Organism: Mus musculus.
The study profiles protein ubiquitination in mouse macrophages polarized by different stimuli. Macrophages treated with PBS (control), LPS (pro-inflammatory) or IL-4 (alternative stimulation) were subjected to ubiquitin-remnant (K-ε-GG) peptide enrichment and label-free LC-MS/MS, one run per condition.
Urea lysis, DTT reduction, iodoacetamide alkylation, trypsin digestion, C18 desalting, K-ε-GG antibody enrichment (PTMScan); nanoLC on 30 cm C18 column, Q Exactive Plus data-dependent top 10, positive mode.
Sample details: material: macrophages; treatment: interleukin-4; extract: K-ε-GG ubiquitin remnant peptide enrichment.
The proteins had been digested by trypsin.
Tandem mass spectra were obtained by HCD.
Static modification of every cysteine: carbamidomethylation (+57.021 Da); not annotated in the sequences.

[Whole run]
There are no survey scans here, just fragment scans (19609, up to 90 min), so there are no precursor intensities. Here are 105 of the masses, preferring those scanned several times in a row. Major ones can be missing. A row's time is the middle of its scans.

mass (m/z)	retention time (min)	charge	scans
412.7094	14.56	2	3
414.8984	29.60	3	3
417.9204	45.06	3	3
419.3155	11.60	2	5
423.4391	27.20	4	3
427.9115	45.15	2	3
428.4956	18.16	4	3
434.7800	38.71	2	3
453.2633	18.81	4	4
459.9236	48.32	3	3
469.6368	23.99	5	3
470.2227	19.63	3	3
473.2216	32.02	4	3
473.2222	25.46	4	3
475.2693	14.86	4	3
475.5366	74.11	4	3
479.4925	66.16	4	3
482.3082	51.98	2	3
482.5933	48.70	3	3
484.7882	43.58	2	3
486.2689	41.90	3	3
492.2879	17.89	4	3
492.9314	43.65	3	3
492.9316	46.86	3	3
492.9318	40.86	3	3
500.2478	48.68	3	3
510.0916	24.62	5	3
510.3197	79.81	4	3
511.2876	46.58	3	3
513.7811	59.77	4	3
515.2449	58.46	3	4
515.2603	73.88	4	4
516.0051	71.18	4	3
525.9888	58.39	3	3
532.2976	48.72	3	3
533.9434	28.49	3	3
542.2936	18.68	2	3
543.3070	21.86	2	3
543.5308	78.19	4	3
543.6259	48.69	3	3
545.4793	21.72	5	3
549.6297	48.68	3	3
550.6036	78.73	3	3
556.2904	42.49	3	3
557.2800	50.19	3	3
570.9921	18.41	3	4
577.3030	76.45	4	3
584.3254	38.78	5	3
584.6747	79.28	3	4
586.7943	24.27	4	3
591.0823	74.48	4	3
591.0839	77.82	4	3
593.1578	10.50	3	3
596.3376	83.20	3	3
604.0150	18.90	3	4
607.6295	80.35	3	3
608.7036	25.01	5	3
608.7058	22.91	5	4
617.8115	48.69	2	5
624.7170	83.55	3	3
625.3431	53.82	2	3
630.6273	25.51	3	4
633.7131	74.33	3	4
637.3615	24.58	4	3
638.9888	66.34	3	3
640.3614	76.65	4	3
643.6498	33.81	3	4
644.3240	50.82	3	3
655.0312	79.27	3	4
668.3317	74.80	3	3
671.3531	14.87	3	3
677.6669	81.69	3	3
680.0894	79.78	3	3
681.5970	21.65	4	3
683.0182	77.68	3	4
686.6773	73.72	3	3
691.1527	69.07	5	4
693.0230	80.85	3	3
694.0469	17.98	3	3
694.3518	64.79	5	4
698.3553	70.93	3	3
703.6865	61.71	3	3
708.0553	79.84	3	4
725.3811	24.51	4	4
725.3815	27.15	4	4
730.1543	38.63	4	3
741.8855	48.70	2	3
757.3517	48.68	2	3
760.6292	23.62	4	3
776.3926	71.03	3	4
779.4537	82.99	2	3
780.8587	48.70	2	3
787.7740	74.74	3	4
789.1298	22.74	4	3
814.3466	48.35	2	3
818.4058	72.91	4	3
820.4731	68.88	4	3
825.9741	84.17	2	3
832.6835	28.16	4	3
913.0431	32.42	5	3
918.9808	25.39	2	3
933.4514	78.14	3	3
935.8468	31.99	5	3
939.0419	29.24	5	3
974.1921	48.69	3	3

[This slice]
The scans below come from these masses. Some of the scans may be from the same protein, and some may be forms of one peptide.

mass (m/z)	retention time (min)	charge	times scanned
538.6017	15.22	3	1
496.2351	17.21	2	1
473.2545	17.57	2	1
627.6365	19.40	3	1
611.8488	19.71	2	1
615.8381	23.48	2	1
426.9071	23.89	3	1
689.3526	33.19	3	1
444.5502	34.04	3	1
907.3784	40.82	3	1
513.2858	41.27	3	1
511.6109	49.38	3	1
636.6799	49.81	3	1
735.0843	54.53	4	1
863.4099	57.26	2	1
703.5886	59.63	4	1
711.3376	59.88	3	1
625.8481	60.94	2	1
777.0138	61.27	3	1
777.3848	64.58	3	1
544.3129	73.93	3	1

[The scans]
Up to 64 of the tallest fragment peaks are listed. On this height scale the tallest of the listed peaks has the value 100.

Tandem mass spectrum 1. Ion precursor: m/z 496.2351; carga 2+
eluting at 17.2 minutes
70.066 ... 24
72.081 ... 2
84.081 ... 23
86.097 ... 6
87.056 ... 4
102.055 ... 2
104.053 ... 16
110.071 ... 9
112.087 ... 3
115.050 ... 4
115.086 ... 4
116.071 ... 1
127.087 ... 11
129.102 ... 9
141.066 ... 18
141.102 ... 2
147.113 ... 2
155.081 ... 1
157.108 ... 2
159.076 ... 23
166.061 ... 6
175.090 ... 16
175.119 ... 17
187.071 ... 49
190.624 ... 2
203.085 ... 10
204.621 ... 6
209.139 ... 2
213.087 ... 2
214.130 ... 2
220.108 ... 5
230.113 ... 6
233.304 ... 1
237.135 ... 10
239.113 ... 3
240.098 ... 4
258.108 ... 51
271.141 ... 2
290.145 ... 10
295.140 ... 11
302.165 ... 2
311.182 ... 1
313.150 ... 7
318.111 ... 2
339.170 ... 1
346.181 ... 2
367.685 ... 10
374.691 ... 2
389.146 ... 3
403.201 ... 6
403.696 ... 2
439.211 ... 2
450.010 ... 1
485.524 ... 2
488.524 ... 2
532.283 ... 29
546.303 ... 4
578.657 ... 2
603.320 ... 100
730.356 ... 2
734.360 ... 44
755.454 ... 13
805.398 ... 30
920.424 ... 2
Best hit: ADAMAK(gg)DR
Confidence: secure, 99%
Identified fragments:
ion	m/z
imm. M	104.05
imm. R-NH3	112.09
y1-H2O	157.11
a2	159.08
int AM-CO	175.09
y1	175.12
b2	187.07
int AM	203.09
a3	230.11
b3-H2O	240.10
b3	258.11
y2	290.15
y4^2	302.17
int DAM	318.11
y5^2	367.69
b4	389.15
y6^2	403.20
y3	532.28
y4	603.32
y5	734.36
y6	805.40
y7	920.42

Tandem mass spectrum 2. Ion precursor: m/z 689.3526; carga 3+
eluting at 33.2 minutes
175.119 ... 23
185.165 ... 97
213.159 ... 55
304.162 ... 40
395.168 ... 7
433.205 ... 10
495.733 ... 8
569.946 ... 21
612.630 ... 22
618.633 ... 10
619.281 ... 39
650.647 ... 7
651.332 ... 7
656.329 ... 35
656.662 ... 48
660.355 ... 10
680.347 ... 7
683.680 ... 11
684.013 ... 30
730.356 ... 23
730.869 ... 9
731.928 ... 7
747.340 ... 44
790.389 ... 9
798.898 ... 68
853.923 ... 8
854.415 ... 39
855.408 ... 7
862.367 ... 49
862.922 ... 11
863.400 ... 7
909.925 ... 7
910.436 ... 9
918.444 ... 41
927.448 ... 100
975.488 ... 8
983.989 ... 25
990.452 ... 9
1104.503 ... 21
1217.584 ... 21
Best hit: VLEQHK(gg)LNKDQWEER
Confidence: secure, 99%
Identified fragments:
ion	m/z
y1	175.12
a2	185.17
b2	213.16
y2	304.16
int EQH	395.17
y3	433.21
y7^2	495.73
y13^3	618.63
y4	619.28
y14^3	656.33
y14^3 M+1	656.66
b10^2	660.36
precursor-NH3^3	683.68
y10^2	730.36
y5	747.34
y11-NH3^2	790.39
y11^2	798.90
y12-H2O^2	853.92
y12-NH3^2	854.42
y6	862.37
y12^2	862.92
y13-H2O^2	918.44
y13^2	927.45
y14-NH3^2	975.49
y14^2	983.99
y7	990.45
y8	1104.50
y9	1217.58

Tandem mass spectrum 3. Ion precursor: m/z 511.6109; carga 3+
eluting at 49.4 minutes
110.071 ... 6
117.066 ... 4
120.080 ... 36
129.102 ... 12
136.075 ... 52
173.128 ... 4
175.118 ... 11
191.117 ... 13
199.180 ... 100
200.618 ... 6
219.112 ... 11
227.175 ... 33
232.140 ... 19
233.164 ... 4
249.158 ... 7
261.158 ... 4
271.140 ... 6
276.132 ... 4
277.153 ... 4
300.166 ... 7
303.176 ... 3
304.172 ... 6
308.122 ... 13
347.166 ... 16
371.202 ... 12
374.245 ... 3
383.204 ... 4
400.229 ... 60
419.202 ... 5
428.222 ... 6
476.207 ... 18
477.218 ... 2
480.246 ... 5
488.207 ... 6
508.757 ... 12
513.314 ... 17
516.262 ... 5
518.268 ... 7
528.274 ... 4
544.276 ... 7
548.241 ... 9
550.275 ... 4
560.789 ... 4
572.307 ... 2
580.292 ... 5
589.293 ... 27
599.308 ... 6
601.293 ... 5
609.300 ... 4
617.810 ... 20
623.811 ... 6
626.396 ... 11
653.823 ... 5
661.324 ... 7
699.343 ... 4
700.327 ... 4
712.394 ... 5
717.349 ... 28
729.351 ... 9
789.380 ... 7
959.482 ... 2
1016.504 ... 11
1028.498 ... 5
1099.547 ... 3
Best hit: SGYLAGDK(gg)LLPQR with an M+1 precursor
Confidence: secure, 99%
Identified fragments:
ion	m/z
a2	117.07
imm. Y	136.08
y1	175.12
y3^2	200.62
y2	303.18
b3	308.12
y3-NH3	383.20
y3	400.23
y4	513.31
int GDK(gg)L	528.27
y5	626.40

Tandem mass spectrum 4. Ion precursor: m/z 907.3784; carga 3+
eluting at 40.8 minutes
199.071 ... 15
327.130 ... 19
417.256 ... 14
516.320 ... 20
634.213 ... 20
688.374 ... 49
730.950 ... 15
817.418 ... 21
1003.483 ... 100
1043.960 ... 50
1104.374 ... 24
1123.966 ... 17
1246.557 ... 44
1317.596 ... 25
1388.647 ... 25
Best hit: AGSEECPEEDVEAADQGEEGDVK(gg)R
Confidence: probable, 90%
Identified fragments:
ion	m/z
b4-H2O	327.13
y2	417.26
y3	516.32
b6	634.21
y5	688.37
y6	817.42
y8	1003.48
y18^2	1043.96
b10	1104.37
y19^2	1123.97
y10	1246.56
y11	1317.60
y12	1388.65

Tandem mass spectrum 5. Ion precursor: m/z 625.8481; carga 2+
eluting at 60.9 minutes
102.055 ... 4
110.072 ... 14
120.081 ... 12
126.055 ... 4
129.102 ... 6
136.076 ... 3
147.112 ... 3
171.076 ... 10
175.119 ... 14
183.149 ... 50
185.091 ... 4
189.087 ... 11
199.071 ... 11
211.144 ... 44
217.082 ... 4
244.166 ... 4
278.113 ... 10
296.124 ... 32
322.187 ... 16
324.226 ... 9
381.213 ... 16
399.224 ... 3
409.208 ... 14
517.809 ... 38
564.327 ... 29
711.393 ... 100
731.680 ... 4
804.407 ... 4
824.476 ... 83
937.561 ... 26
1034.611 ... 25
Best hit: ESPLLFK(gg)FR
Confidence: secure, 99%
Identified fragments:
ion	m/z
a1	102.06
imm. F	120.08
y1	175.12
int PL-CO	183.15
int SP	185.09
a2	189.09
b2-H2O	199.07
int PL	211.14
b2	217.08
b3-H2O	296.12
y2	322.19
int PLL	324.23
b4-H2O	409.21
y7^2	517.81
y3	564.33
y4	711.39
y5	824.48
y6	937.56
y7	1034.61

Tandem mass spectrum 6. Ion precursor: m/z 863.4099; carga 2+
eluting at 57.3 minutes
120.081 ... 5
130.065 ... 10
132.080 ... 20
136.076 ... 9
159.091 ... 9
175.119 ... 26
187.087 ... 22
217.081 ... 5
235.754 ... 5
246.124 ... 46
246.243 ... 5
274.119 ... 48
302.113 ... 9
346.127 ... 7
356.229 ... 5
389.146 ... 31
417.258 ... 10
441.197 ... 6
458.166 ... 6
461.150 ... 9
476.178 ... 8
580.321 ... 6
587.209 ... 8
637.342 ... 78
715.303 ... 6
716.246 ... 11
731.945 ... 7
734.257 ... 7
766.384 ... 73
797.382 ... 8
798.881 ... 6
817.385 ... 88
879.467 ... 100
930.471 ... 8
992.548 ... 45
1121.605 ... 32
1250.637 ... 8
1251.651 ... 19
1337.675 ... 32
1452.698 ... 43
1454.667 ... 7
Best hit: SWDSEEILEGYK(gg)R
Confidence: secure, 99%
Identified fragments:
ion	m/z
imm. Y	136.08
imm. W	159.09
y1	175.12
int SE	217.08
a2	246.12
b2	274.12
int WD	302.11
int SEE	346.13
b3	389.15
y2	417.26
b4-H2O	458.17
int DSEE	461.15
b4	476.18
y3	580.32
b5-H2O	587.21
y4	637.34
b6-H2O	716.25
b6	734.26
y5	766.38
y6	879.47
y7	992.55
y8	1121.61
y9	1250.64
y10	1337.68
y11	1452.70

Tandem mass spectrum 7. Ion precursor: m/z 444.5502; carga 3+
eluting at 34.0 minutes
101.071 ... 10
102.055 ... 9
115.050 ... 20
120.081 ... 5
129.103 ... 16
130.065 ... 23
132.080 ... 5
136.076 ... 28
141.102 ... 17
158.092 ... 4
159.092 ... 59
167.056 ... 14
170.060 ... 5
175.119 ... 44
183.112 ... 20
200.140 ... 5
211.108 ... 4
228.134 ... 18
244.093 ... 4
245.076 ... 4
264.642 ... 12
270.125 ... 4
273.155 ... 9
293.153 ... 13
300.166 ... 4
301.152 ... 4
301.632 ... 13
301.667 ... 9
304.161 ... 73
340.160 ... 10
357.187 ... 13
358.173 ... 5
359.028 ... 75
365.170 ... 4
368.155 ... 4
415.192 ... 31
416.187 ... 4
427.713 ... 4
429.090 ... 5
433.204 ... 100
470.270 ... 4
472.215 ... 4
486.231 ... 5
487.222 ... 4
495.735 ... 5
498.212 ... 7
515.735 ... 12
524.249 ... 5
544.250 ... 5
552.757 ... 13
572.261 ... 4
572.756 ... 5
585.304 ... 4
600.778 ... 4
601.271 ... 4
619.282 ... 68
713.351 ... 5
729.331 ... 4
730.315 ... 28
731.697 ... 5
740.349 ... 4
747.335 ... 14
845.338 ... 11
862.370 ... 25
Against scan 2, this peptide measures about 734.41 Da lighter. Recurring here: scan 2's y1, y2, y3, y4, y5 and y6. Moved by the same mass, divided by the ion's charge: scan 2's b10^2 to 293.15 (b4^2 here).
Best hit: LNK(gg)DQWEER
Confidence: secure, 99%
Identified fragments:
ion	m/z
imm. Q	101.07
imm. E	102.06
y1-NH3	158.09
imm. W	159.09
y1	175.12
a2	200.14
b2-NH3	211.11
b2	228.13
int DQ	244.09
b4^2	293.15
y4-NH3^2	301.63
y2	304.16
b5^2	357.19
int K(gg)D	358.17
y5-H2O^2	365.17
y3-H2O	415.19
y3	433.20
b3	470.27
int NK(gg)D	472.22
int K(gg)DQ	486.23
y7-NH3^2	544.25
y7^2	552.76
b4	585.30
y8-H2O^2	600.78
y4-H2O	601.27
y4	619.28
b5	713.35
y5-H2O	729.33
y5-NH3	730.32
y5	747.34
y6-NH3	845.34
y6	862.37

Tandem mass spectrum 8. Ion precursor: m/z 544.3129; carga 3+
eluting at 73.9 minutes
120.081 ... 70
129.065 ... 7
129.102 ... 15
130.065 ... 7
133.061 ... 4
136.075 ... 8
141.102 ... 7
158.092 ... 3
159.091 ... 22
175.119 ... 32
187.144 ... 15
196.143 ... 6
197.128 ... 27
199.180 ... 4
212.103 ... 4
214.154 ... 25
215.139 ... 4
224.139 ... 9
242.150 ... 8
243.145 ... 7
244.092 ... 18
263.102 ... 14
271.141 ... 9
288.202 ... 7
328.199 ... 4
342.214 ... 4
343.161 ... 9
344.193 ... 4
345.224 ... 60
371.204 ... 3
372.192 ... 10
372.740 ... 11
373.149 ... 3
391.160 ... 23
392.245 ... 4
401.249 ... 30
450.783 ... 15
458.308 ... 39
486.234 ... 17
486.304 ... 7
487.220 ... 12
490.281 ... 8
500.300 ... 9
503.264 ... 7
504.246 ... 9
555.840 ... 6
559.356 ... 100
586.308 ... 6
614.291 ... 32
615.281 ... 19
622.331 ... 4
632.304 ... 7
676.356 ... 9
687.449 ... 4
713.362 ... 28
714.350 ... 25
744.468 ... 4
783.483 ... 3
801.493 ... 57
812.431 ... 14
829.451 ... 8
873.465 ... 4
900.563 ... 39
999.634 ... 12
Best hit: QLFDQVVK(gg)TIGLR
Confidence: secure, 99%
Identified fragments:
ion	m/z
imm. F	120.08
y1-NH3	158.09
y1	175.12
int TI-CO	187.14
int TI-H2O	197.13
a2	214.15
int TI	215.14
b2-H2O	224.14
b2	242.15
int DQ	244.09
int FD	263.10
y2	288.20
y3-NH3	328.20
int VK(gg)	342.21
int DQV	343.16
int K(gg)T	344.19
y3	345.22
b3-H2O	371.20
b3-NH3	372.19
int FDQ	391.16
y6-H2O^2	392.25
y6^2	401.25
y7^2	450.78
y4	458.31
b4-H2O	486.23
b4-NH3	487.22
b4	504.25
y9-NH3^2	555.84
y5	559.36
b5-H2O	614.29
b5-NH3	615.28
b5	632.30
b6-H2O	713.36
b6-NH3	714.35
y6-H2O	783.48
y6	801.49
b7-H2O	812.43
y7	900.56
y8	999.63

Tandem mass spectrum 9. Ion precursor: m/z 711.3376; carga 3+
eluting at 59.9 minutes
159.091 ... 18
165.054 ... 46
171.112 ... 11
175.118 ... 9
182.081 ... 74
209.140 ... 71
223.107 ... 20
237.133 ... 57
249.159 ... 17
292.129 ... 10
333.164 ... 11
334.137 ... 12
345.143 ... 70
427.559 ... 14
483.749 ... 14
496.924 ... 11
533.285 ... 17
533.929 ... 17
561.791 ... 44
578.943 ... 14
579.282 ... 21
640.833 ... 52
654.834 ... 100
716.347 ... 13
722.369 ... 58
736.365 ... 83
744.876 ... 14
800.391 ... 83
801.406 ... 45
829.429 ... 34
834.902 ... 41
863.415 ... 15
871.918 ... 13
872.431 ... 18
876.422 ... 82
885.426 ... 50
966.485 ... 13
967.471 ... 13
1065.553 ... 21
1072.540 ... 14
Best hit: HVNIDHLHVGWYQSTYY
Confidence: secure, 99%
Identified fragments:
ion	m/z
imm. W	159.09
y1	182.08
a2	209.14
b2	237.13
int YQ	292.13
b3-H2O	333.16
y2	345.14
b8^2	483.75
b9^2	533.29
b10^2	561.79
b5	579.28
b11^2	654.83
b6	716.35
b12^2	736.37
b13^2	800.39
b7	829.43
b14-H2O^2	834.90
b15-H2O^2	885.43
b8	966.49
b9	1065.55

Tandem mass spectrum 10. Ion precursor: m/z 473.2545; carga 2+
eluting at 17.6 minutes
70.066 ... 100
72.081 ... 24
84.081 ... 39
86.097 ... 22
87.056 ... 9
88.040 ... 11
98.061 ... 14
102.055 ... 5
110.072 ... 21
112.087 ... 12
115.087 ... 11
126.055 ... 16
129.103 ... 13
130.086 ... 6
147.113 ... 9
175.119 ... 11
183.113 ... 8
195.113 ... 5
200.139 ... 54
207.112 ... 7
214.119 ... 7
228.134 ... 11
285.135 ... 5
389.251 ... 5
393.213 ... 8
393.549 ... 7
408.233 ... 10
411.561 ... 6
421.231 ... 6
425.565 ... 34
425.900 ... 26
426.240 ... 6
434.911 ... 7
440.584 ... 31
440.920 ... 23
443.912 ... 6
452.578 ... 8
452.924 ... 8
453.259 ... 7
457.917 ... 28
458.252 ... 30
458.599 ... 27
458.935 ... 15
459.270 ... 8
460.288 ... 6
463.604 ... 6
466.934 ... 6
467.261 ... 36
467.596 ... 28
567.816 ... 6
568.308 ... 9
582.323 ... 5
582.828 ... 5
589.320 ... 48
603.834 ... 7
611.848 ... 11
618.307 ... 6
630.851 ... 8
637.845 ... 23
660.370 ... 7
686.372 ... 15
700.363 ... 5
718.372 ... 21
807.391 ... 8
Best hit: NLEEAK(gg)K
Confidence: secure, 99%
Identified fragments:
ion	m/z
imm. K-NH3	84.08
imm. L/I	86.10
a1	87.06
imm. E	102.06
y1-H2O	129.10
y1-NH3	130.09
y1	147.11
a2	200.14
b2	228.13
y2	389.25
y3	460.29
y5-H2O	700.36
y5	718.37

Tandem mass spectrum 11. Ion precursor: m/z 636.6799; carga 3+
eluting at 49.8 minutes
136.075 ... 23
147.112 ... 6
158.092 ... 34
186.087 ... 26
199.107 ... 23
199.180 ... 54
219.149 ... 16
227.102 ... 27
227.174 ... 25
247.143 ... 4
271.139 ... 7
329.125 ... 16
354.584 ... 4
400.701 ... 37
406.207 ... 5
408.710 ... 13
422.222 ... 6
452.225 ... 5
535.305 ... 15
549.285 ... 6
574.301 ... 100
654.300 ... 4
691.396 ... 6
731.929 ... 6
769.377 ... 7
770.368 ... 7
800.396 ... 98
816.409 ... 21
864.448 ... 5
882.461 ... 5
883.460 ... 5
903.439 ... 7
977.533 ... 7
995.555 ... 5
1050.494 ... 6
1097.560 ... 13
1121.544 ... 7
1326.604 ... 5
Best hit: IIIK(gg)NDPSLPEPACVK
Confidence: probable, 90%
Identified fragments:
ion	m/z
y1	147.11
int PE-CO	199.11
a2	199.18
int PE	227.10
b2	227.17
int PAC	329.13
y7^2	400.70
y3	406.21
y10^2	549.29
y5	574.30
y7	800.40
b8-H2O	977.53
b8	995.56
y10	1097.56

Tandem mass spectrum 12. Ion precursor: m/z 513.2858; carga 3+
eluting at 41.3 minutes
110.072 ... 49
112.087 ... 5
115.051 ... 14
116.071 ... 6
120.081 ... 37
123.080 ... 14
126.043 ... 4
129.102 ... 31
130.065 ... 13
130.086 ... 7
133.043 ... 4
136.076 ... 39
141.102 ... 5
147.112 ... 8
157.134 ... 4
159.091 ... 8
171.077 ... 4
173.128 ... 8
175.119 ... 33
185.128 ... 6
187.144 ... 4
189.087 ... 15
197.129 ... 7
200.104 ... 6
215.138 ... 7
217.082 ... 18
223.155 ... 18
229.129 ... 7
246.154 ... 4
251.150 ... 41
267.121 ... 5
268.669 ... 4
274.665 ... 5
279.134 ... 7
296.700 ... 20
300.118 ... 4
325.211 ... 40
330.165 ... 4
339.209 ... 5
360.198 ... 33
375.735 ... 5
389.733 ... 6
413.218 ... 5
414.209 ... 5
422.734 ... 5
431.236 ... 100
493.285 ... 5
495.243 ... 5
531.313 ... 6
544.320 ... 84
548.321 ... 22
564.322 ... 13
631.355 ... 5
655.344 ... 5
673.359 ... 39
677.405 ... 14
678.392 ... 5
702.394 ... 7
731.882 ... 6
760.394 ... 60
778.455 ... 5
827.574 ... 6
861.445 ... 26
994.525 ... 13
Best hit: HLK(gg)ALTSELANAR
Confidence: secure, 99%
Identified fragments:
ion	m/z
imm. H	110.07
imm. R-NH3	112.09
int AL-CO	157.13
int TS-H2O	171.08
y1	175.12
int AL	185.13
int LT-CO	187.14
int TS	189.09
int LT-H2O	197.13
int LT	215.14
int SE	217.08
a2	223.16
y2-NH3	229.13
y2	246.15
b2	251.15
int SEL	330.17
b5^2	339.21
y3	360.20
b6^2	389.73
y4-NH3	414.21
y4	431.24
b3	493.29
y5	544.32
b4	564.32
y6-H2O	655.34
y6	673.36
b5	677.41
y7	760.39
b6	778.46
y8	861.45
b8	994.53

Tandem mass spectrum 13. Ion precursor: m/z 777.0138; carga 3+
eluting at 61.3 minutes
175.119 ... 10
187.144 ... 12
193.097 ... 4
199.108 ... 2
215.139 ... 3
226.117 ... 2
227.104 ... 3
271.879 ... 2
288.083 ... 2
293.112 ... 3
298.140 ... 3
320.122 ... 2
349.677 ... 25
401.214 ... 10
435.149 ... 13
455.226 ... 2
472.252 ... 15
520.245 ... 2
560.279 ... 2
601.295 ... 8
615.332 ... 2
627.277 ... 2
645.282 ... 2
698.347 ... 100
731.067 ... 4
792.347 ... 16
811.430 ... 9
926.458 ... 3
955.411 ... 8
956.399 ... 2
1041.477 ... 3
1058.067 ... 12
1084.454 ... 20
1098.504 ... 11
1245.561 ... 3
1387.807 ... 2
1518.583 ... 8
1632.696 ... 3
Best hit: K(gg)EDGTFYEFGDDIPEAPER
Confidence: secure, 99%
Identified fragments:
ion	m/z
y1	175.12
int PE-CO	199.11
int PE	227.10
int GDD	288.08
int YE	293.11
int PEA	298.14
int FGD	320.12
y6^2	349.68
y3	401.21
int FGDD	435.15
y4-NH3	455.23
y4	472.25
y5	601.30
b5-H2O	627.28
b5	645.28
y6	698.35
b6	792.35
y7	811.43
y8	926.46
b7	955.41
b16-NH3^2	956.40
y9	1041.48
b8	1084.45
y10	1098.50
y11	1245.56
b12	1518.58

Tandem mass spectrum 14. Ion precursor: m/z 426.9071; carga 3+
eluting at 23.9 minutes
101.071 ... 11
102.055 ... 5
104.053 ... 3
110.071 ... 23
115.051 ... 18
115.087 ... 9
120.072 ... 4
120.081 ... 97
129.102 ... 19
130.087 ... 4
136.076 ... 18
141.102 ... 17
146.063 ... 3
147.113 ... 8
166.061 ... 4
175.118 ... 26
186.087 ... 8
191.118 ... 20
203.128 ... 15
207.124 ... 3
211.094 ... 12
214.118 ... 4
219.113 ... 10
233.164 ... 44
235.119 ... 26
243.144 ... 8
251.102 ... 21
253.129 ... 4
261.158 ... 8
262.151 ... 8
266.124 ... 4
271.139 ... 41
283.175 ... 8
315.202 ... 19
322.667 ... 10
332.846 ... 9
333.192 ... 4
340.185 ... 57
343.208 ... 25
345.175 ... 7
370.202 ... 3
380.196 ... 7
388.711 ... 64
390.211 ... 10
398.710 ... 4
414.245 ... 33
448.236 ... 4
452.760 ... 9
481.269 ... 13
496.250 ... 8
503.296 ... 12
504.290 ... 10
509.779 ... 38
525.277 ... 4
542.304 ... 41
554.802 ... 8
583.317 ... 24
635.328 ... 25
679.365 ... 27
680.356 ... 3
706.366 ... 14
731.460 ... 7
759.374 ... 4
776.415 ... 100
Best hit: LFK(gg)PHQAPAR
Confidence: secure, 99%
Identified fragments:
ion	m/z
imm. Q	101.07
imm. H	110.07
imm. F	120.08
y1	175.12
int PH-CO	207.12
a2	233.16
int PH	235.12
b2	261.16
int HQ	266.12
y6^2	340.19
y3	343.21
y7-NH3^2	380.20
y7^2	388.71
int FK(gg)	390.21
y4	414.25
b3	503.30
y8^2	509.78
y5-NH3	525.28
y5	542.30
y9^2	583.32
y6	679.37
y7	776.42

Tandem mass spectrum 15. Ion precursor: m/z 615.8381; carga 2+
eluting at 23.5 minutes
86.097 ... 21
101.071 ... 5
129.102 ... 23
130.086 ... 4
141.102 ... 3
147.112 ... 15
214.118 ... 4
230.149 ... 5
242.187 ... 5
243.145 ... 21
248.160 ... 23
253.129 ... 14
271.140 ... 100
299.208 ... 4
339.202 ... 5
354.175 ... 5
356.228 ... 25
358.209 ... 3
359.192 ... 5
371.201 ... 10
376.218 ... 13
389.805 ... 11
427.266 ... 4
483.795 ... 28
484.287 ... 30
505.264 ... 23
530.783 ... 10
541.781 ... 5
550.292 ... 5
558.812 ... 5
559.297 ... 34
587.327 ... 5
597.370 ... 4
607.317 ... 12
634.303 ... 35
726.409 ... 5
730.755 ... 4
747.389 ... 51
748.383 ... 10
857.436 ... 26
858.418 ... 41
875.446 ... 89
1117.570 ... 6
Best hit: LK(gg)QIEEQTK
Confidence: secure, 99%
Identified fragments:
ion	m/z
imm. L/I	86.10
imm. Q	101.07
y1-H2O	129.10
y1-NH3	130.09
y1	147.11
y2-H2O	230.15
y2	248.16
b2-NH3	339.20
b2	356.23
y3-H2O	358.21
y3-NH3	359.19
int K(gg)Q	371.20
y3	376.22
b3	484.29
y4	505.26
y8-H2O^2	550.29
y8^2	559.30
b4	597.37
y5	634.30
b5	726.41
y6	747.39
y7-H2O	857.44
y7-NH3	858.42
y7	875.45

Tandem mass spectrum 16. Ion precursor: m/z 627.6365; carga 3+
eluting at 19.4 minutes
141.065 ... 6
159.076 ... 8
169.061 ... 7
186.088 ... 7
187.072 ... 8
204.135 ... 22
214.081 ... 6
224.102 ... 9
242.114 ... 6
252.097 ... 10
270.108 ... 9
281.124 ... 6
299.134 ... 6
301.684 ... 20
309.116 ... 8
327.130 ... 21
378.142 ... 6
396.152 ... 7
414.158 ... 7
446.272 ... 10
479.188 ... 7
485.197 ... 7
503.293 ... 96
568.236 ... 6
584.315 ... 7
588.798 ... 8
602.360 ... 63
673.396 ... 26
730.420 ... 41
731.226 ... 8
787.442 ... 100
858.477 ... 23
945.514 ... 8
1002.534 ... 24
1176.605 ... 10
Best hit: EGTGSTATSSGSAGGAVGK(gg)GK
Confidence: secure, 99%
Identified fragments:
ion	m/z
a2	159.08
b2-H2O	169.06
int AGG	186.09
b2	187.07
y2	204.14
b3-H2O	270.11
y5^2	301.68
b4-H2O	327.13
b5-H2O	414.16
y3	446.27
y4	503.29
y13^2	588.80
y5	602.36
y6	673.40
y7	730.42
y8	787.44
y9	858.48
y10	945.51
y11	1002.53
y13	1176.61

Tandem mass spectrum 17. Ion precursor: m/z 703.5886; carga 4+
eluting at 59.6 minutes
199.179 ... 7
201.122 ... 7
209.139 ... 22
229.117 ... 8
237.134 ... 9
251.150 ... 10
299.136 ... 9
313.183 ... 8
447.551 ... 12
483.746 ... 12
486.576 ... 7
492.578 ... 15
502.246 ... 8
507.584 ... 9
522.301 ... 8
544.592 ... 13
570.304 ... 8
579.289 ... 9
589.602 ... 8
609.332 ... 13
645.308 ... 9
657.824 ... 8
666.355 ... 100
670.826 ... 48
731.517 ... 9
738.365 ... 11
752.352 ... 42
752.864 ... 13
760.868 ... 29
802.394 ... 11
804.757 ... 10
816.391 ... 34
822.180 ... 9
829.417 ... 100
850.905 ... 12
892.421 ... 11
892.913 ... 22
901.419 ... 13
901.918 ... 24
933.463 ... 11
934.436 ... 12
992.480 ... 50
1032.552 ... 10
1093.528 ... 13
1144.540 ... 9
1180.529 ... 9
Compared with scan 9, the neutral mass is about 679.33 Da heavier. Recurring here: scan 9's b2, b5, b7 and b8^2.
Best hit: HVNIDHLHVGW(diox)YQSTYYGSFVTR
Confidence: probable, 85%
Not ruled out: none of these (outside chance, 15%)
Identified fragments:
ion	m/z
int VT	201.12
a2	209.14
int ID	229.12
b2	237.13
int HL	251.15
b11^3	447.55
b8^2	483.75
y4	522.30
b13^3	544.59
b5	579.29
y5	609.33
y6	666.36
b11^2	670.83
b12^2	752.35
b13^2	816.39
b7	829.42
b14-H2O^2	850.91
b15-H2O^2	901.42
b15-NH3^2	901.92
y8	992.48
y9	1093.53

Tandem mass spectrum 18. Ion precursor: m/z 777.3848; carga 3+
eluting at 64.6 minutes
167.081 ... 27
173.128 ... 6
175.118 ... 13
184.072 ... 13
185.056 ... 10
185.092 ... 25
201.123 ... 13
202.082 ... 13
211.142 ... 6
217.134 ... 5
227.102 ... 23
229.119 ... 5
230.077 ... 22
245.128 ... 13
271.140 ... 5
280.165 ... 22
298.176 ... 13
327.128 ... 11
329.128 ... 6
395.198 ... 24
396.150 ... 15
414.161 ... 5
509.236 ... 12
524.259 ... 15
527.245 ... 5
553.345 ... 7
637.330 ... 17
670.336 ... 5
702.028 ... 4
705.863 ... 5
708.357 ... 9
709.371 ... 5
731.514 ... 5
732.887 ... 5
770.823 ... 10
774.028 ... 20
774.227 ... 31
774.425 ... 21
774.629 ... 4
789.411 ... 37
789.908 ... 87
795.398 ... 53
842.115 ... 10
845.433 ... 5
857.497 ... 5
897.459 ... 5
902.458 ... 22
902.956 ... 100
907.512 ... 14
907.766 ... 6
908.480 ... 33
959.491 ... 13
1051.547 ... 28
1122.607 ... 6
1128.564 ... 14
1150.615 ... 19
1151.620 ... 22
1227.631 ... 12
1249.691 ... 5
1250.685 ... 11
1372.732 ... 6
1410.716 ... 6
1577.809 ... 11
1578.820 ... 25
Best hit: NDPSLPEPACVK(gg)ISALEGYR
Confidence: secure, 99%
Identified fragments:
ion	m/z
y1	175.12
a2	202.08
b2	230.08
int PSL-H2O	280.17
int PSL	298.18
b3	327.13
int PAC	329.13
y3	395.20
b4-H2O	396.15
b4	414.16
b5-H2O	509.24
b5	527.25
y5	637.33
int PACVK(gg)	670.34
y6	708.36
y13^2	789.41
y7	795.40
y15^2	902.46
y8	908.48
y9	1150.62
y9 M+1	1151.62
y10	1249.69
y13	1577.81

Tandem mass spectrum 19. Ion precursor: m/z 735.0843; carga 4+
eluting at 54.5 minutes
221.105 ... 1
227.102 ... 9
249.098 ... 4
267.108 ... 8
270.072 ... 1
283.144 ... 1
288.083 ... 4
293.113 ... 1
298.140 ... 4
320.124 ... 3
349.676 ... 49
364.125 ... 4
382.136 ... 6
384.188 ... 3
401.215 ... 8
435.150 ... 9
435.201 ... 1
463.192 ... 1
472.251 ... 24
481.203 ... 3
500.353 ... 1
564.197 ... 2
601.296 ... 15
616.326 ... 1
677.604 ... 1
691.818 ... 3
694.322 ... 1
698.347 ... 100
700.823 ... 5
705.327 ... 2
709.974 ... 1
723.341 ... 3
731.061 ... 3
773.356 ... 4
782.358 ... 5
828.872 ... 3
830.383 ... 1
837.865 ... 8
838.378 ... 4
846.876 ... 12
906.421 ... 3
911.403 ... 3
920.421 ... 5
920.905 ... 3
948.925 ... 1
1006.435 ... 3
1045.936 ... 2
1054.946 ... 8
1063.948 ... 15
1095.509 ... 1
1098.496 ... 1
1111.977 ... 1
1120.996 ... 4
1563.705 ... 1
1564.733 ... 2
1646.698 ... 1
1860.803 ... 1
Compared with scan 13, this peptide measures about 608.29 Da heavier. Recurring here: that scan's y3, y4, y5, y6, y6^2 and y10. Shifted by that mass: that scan's b7 to 1563.71 (b12 here).
Best hit: EHDVK(gg)KEDGTFYEFGDDIPEAPER
Confidence: secure, 98%
Identified fragments:
ion	m/z
int PE	227.10
b2-H2O	249.10
b2	267.11
int GDD	288.08
int YE	293.11
int PEA	298.14
int FGD	320.12
y6^2	349.68
b3-H2O	364.13
b3	382.14
y3-NH3	384.19
y3	401.22
int FGDD	435.15
b4-H2O	463.19
y4	472.25
b4	481.20
y5	601.30
b11-H2O^2	691.82
y6	698.35
b11^2	700.82
b5-H2O	705.33
b5	723.34
b12-H2O^2	773.36
b12^2	782.36
b13-H2O^2	837.87
b13^2	846.88
b14-H2O^2	911.40
b14^2	920.42
b15^2	948.93
b16^2	1006.44
b17-H2O^2	1054.95
b17^2	1063.95
b8	1095.51
y10	1098.50
b18-NH3^2	1111.98
b12	1563.71

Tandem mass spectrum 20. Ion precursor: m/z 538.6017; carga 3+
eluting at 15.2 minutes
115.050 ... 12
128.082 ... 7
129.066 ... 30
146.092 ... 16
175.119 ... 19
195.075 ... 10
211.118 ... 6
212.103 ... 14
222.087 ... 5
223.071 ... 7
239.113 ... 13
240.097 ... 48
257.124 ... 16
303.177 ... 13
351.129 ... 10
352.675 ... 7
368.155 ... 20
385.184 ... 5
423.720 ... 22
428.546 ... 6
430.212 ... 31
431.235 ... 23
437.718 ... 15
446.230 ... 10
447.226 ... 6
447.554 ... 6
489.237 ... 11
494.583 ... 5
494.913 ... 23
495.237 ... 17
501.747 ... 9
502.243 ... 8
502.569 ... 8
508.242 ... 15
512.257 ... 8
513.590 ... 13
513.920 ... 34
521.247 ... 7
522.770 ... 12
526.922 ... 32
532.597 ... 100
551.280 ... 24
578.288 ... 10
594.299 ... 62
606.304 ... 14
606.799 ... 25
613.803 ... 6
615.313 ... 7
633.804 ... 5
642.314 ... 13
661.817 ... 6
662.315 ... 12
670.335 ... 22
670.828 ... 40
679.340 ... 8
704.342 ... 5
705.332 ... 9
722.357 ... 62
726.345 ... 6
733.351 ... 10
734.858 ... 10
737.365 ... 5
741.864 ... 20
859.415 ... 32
Best hit: QQQQK(gg)HQYQQR
Confidence: secure, 99%
Identified fragments:
ion	m/z
y1	175.12
b2-H2O	239.11
b2-NH3	240.10
b2	257.12
y2	303.18
b3-NH3	368.16
b3	385.18
y6^2	430.21
y3	431.24
b6-H2O^2	437.72
b7-H2O^2	501.75
b7-NH3^2	502.24
precursor-H2O^3	532.60
y7^2	551.28
y4	594.30
y8-NH3^2	606.80
y8^2	615.31
y9-NH3^2	670.83
y9^2	679.34
y5-NH3	705.33
y5	722.36
y10-NH3^2	734.86
b5-H2O	737.37
y6	859.42

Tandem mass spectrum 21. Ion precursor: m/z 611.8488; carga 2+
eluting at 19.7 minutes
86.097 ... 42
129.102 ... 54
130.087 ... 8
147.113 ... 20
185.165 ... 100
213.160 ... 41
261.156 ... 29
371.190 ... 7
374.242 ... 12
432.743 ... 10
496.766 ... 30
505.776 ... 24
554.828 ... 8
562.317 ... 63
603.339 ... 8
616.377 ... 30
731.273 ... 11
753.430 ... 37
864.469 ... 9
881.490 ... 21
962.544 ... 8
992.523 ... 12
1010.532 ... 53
Against scan 2, this peptide measures about 843.35 Da lighter. The peaks in common include scan 2's b2. Shifted by that mass, divided by the ion's charge: scan 2's y8 to 261.16 (y2 here), y13^2 to 505.78 (y7^2 here), y14^2 to 562.32 (y8^2 here).
Best hit: VLEQHK(gg)LNK
Confidence: secure, 99%
Identified fragments:
ion	m/z
imm. L/I	86.10
y1-H2O	129.10
y1-NH3	130.09
y1	147.11
a2	185.17
b2	213.16
y2	261.16
int LEQ	371.19
y3	374.24
y6-NH3^2	432.74
y7-H2O^2	496.77
y7^2	505.78
y8^2	562.32
precursor-NH3^2	603.34
y4	616.38
y5	753.43
y6-NH3	864.47
y6	881.49
b7	962.54
y7-H2O	992.52
y7	1010.53

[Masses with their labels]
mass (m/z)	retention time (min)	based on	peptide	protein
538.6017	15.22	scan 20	QQQQK(gg)HQYQQR	Eif3h
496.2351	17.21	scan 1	ADAMAK(gg)DR	Msn
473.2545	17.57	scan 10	NLEEAK(gg)K	Nars1
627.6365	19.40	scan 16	EGTGSTATSSGSAGGAVGK(gg)GK	Eif3h
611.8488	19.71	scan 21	VLEQHK(gg)LNK	Msn
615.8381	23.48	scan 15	LK(gg)QIEEQTK	Msn
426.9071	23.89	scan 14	LFK(gg)PHQAPAR	Eif3h
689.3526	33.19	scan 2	VLEQHK(gg)LNKDQWEER	Msn
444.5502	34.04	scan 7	LNK(gg)DQWEER	Msn
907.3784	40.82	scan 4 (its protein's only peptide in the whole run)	AGSEECPEEDVEAADQGEEGDVK(gg)R	Kdm4a (rests on one peptide)
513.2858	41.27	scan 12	HLK(gg)ALTSELANAR	Msn
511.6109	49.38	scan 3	SGYLAGDK(gg)LLPQR with an M+1 precursor	Msn
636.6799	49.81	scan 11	IIIK(gg)NDPSLPEPACVK	Nars1
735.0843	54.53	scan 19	EHDVK(gg)KEDGTFYEFGDDIPEAPER	Nars1
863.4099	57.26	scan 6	SWDSEEILEGYK(gg)R	Nars1
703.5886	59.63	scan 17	HVNIDHLHVGW(diox)YQSTYYGSFVTR	Eif3h
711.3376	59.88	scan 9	HVNIDHLHVGWYQSTYY	Eif3h
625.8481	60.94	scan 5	ESPLLFK(gg)FR	Msn
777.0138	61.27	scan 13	K(gg)EDGTFYEFGDDIPEAPER	Nars1
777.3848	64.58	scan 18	NDPSLPEPACVK(gg)ISALEGYR	Nars1
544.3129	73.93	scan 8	QLFDQVVK(gg)TIGLR	Msn (or a close relative)

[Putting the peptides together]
- Scans 1, 2, 3, 5, 7, 8, 12, 15 and 21: 9 peptides of Moesin (Msn, P26041). These scans cover residues 28-40, 73-81, 144-171, 351-359, 496-503 and 521-533 of its 577 residues. 1 of the peptides could also come from a close relative.
- Scans 6, 10, 11, 13, 18 and 19: 6 peptides of Asparagine--tRNA ligase, cytoplasmic (Nars1, Q8BP47). These scans cover residues 105-135, 413-436 and 490-502 of its 559 residues.
- Scans 9, 14, 16, 17 and 20: 5 peptides of Eukaryotic translation initiation factor 3 subunit H (Eif3h, Q91WK2). These scans cover residues 6-26, 109-131, 270-280 and 304-313 of its 352 residues.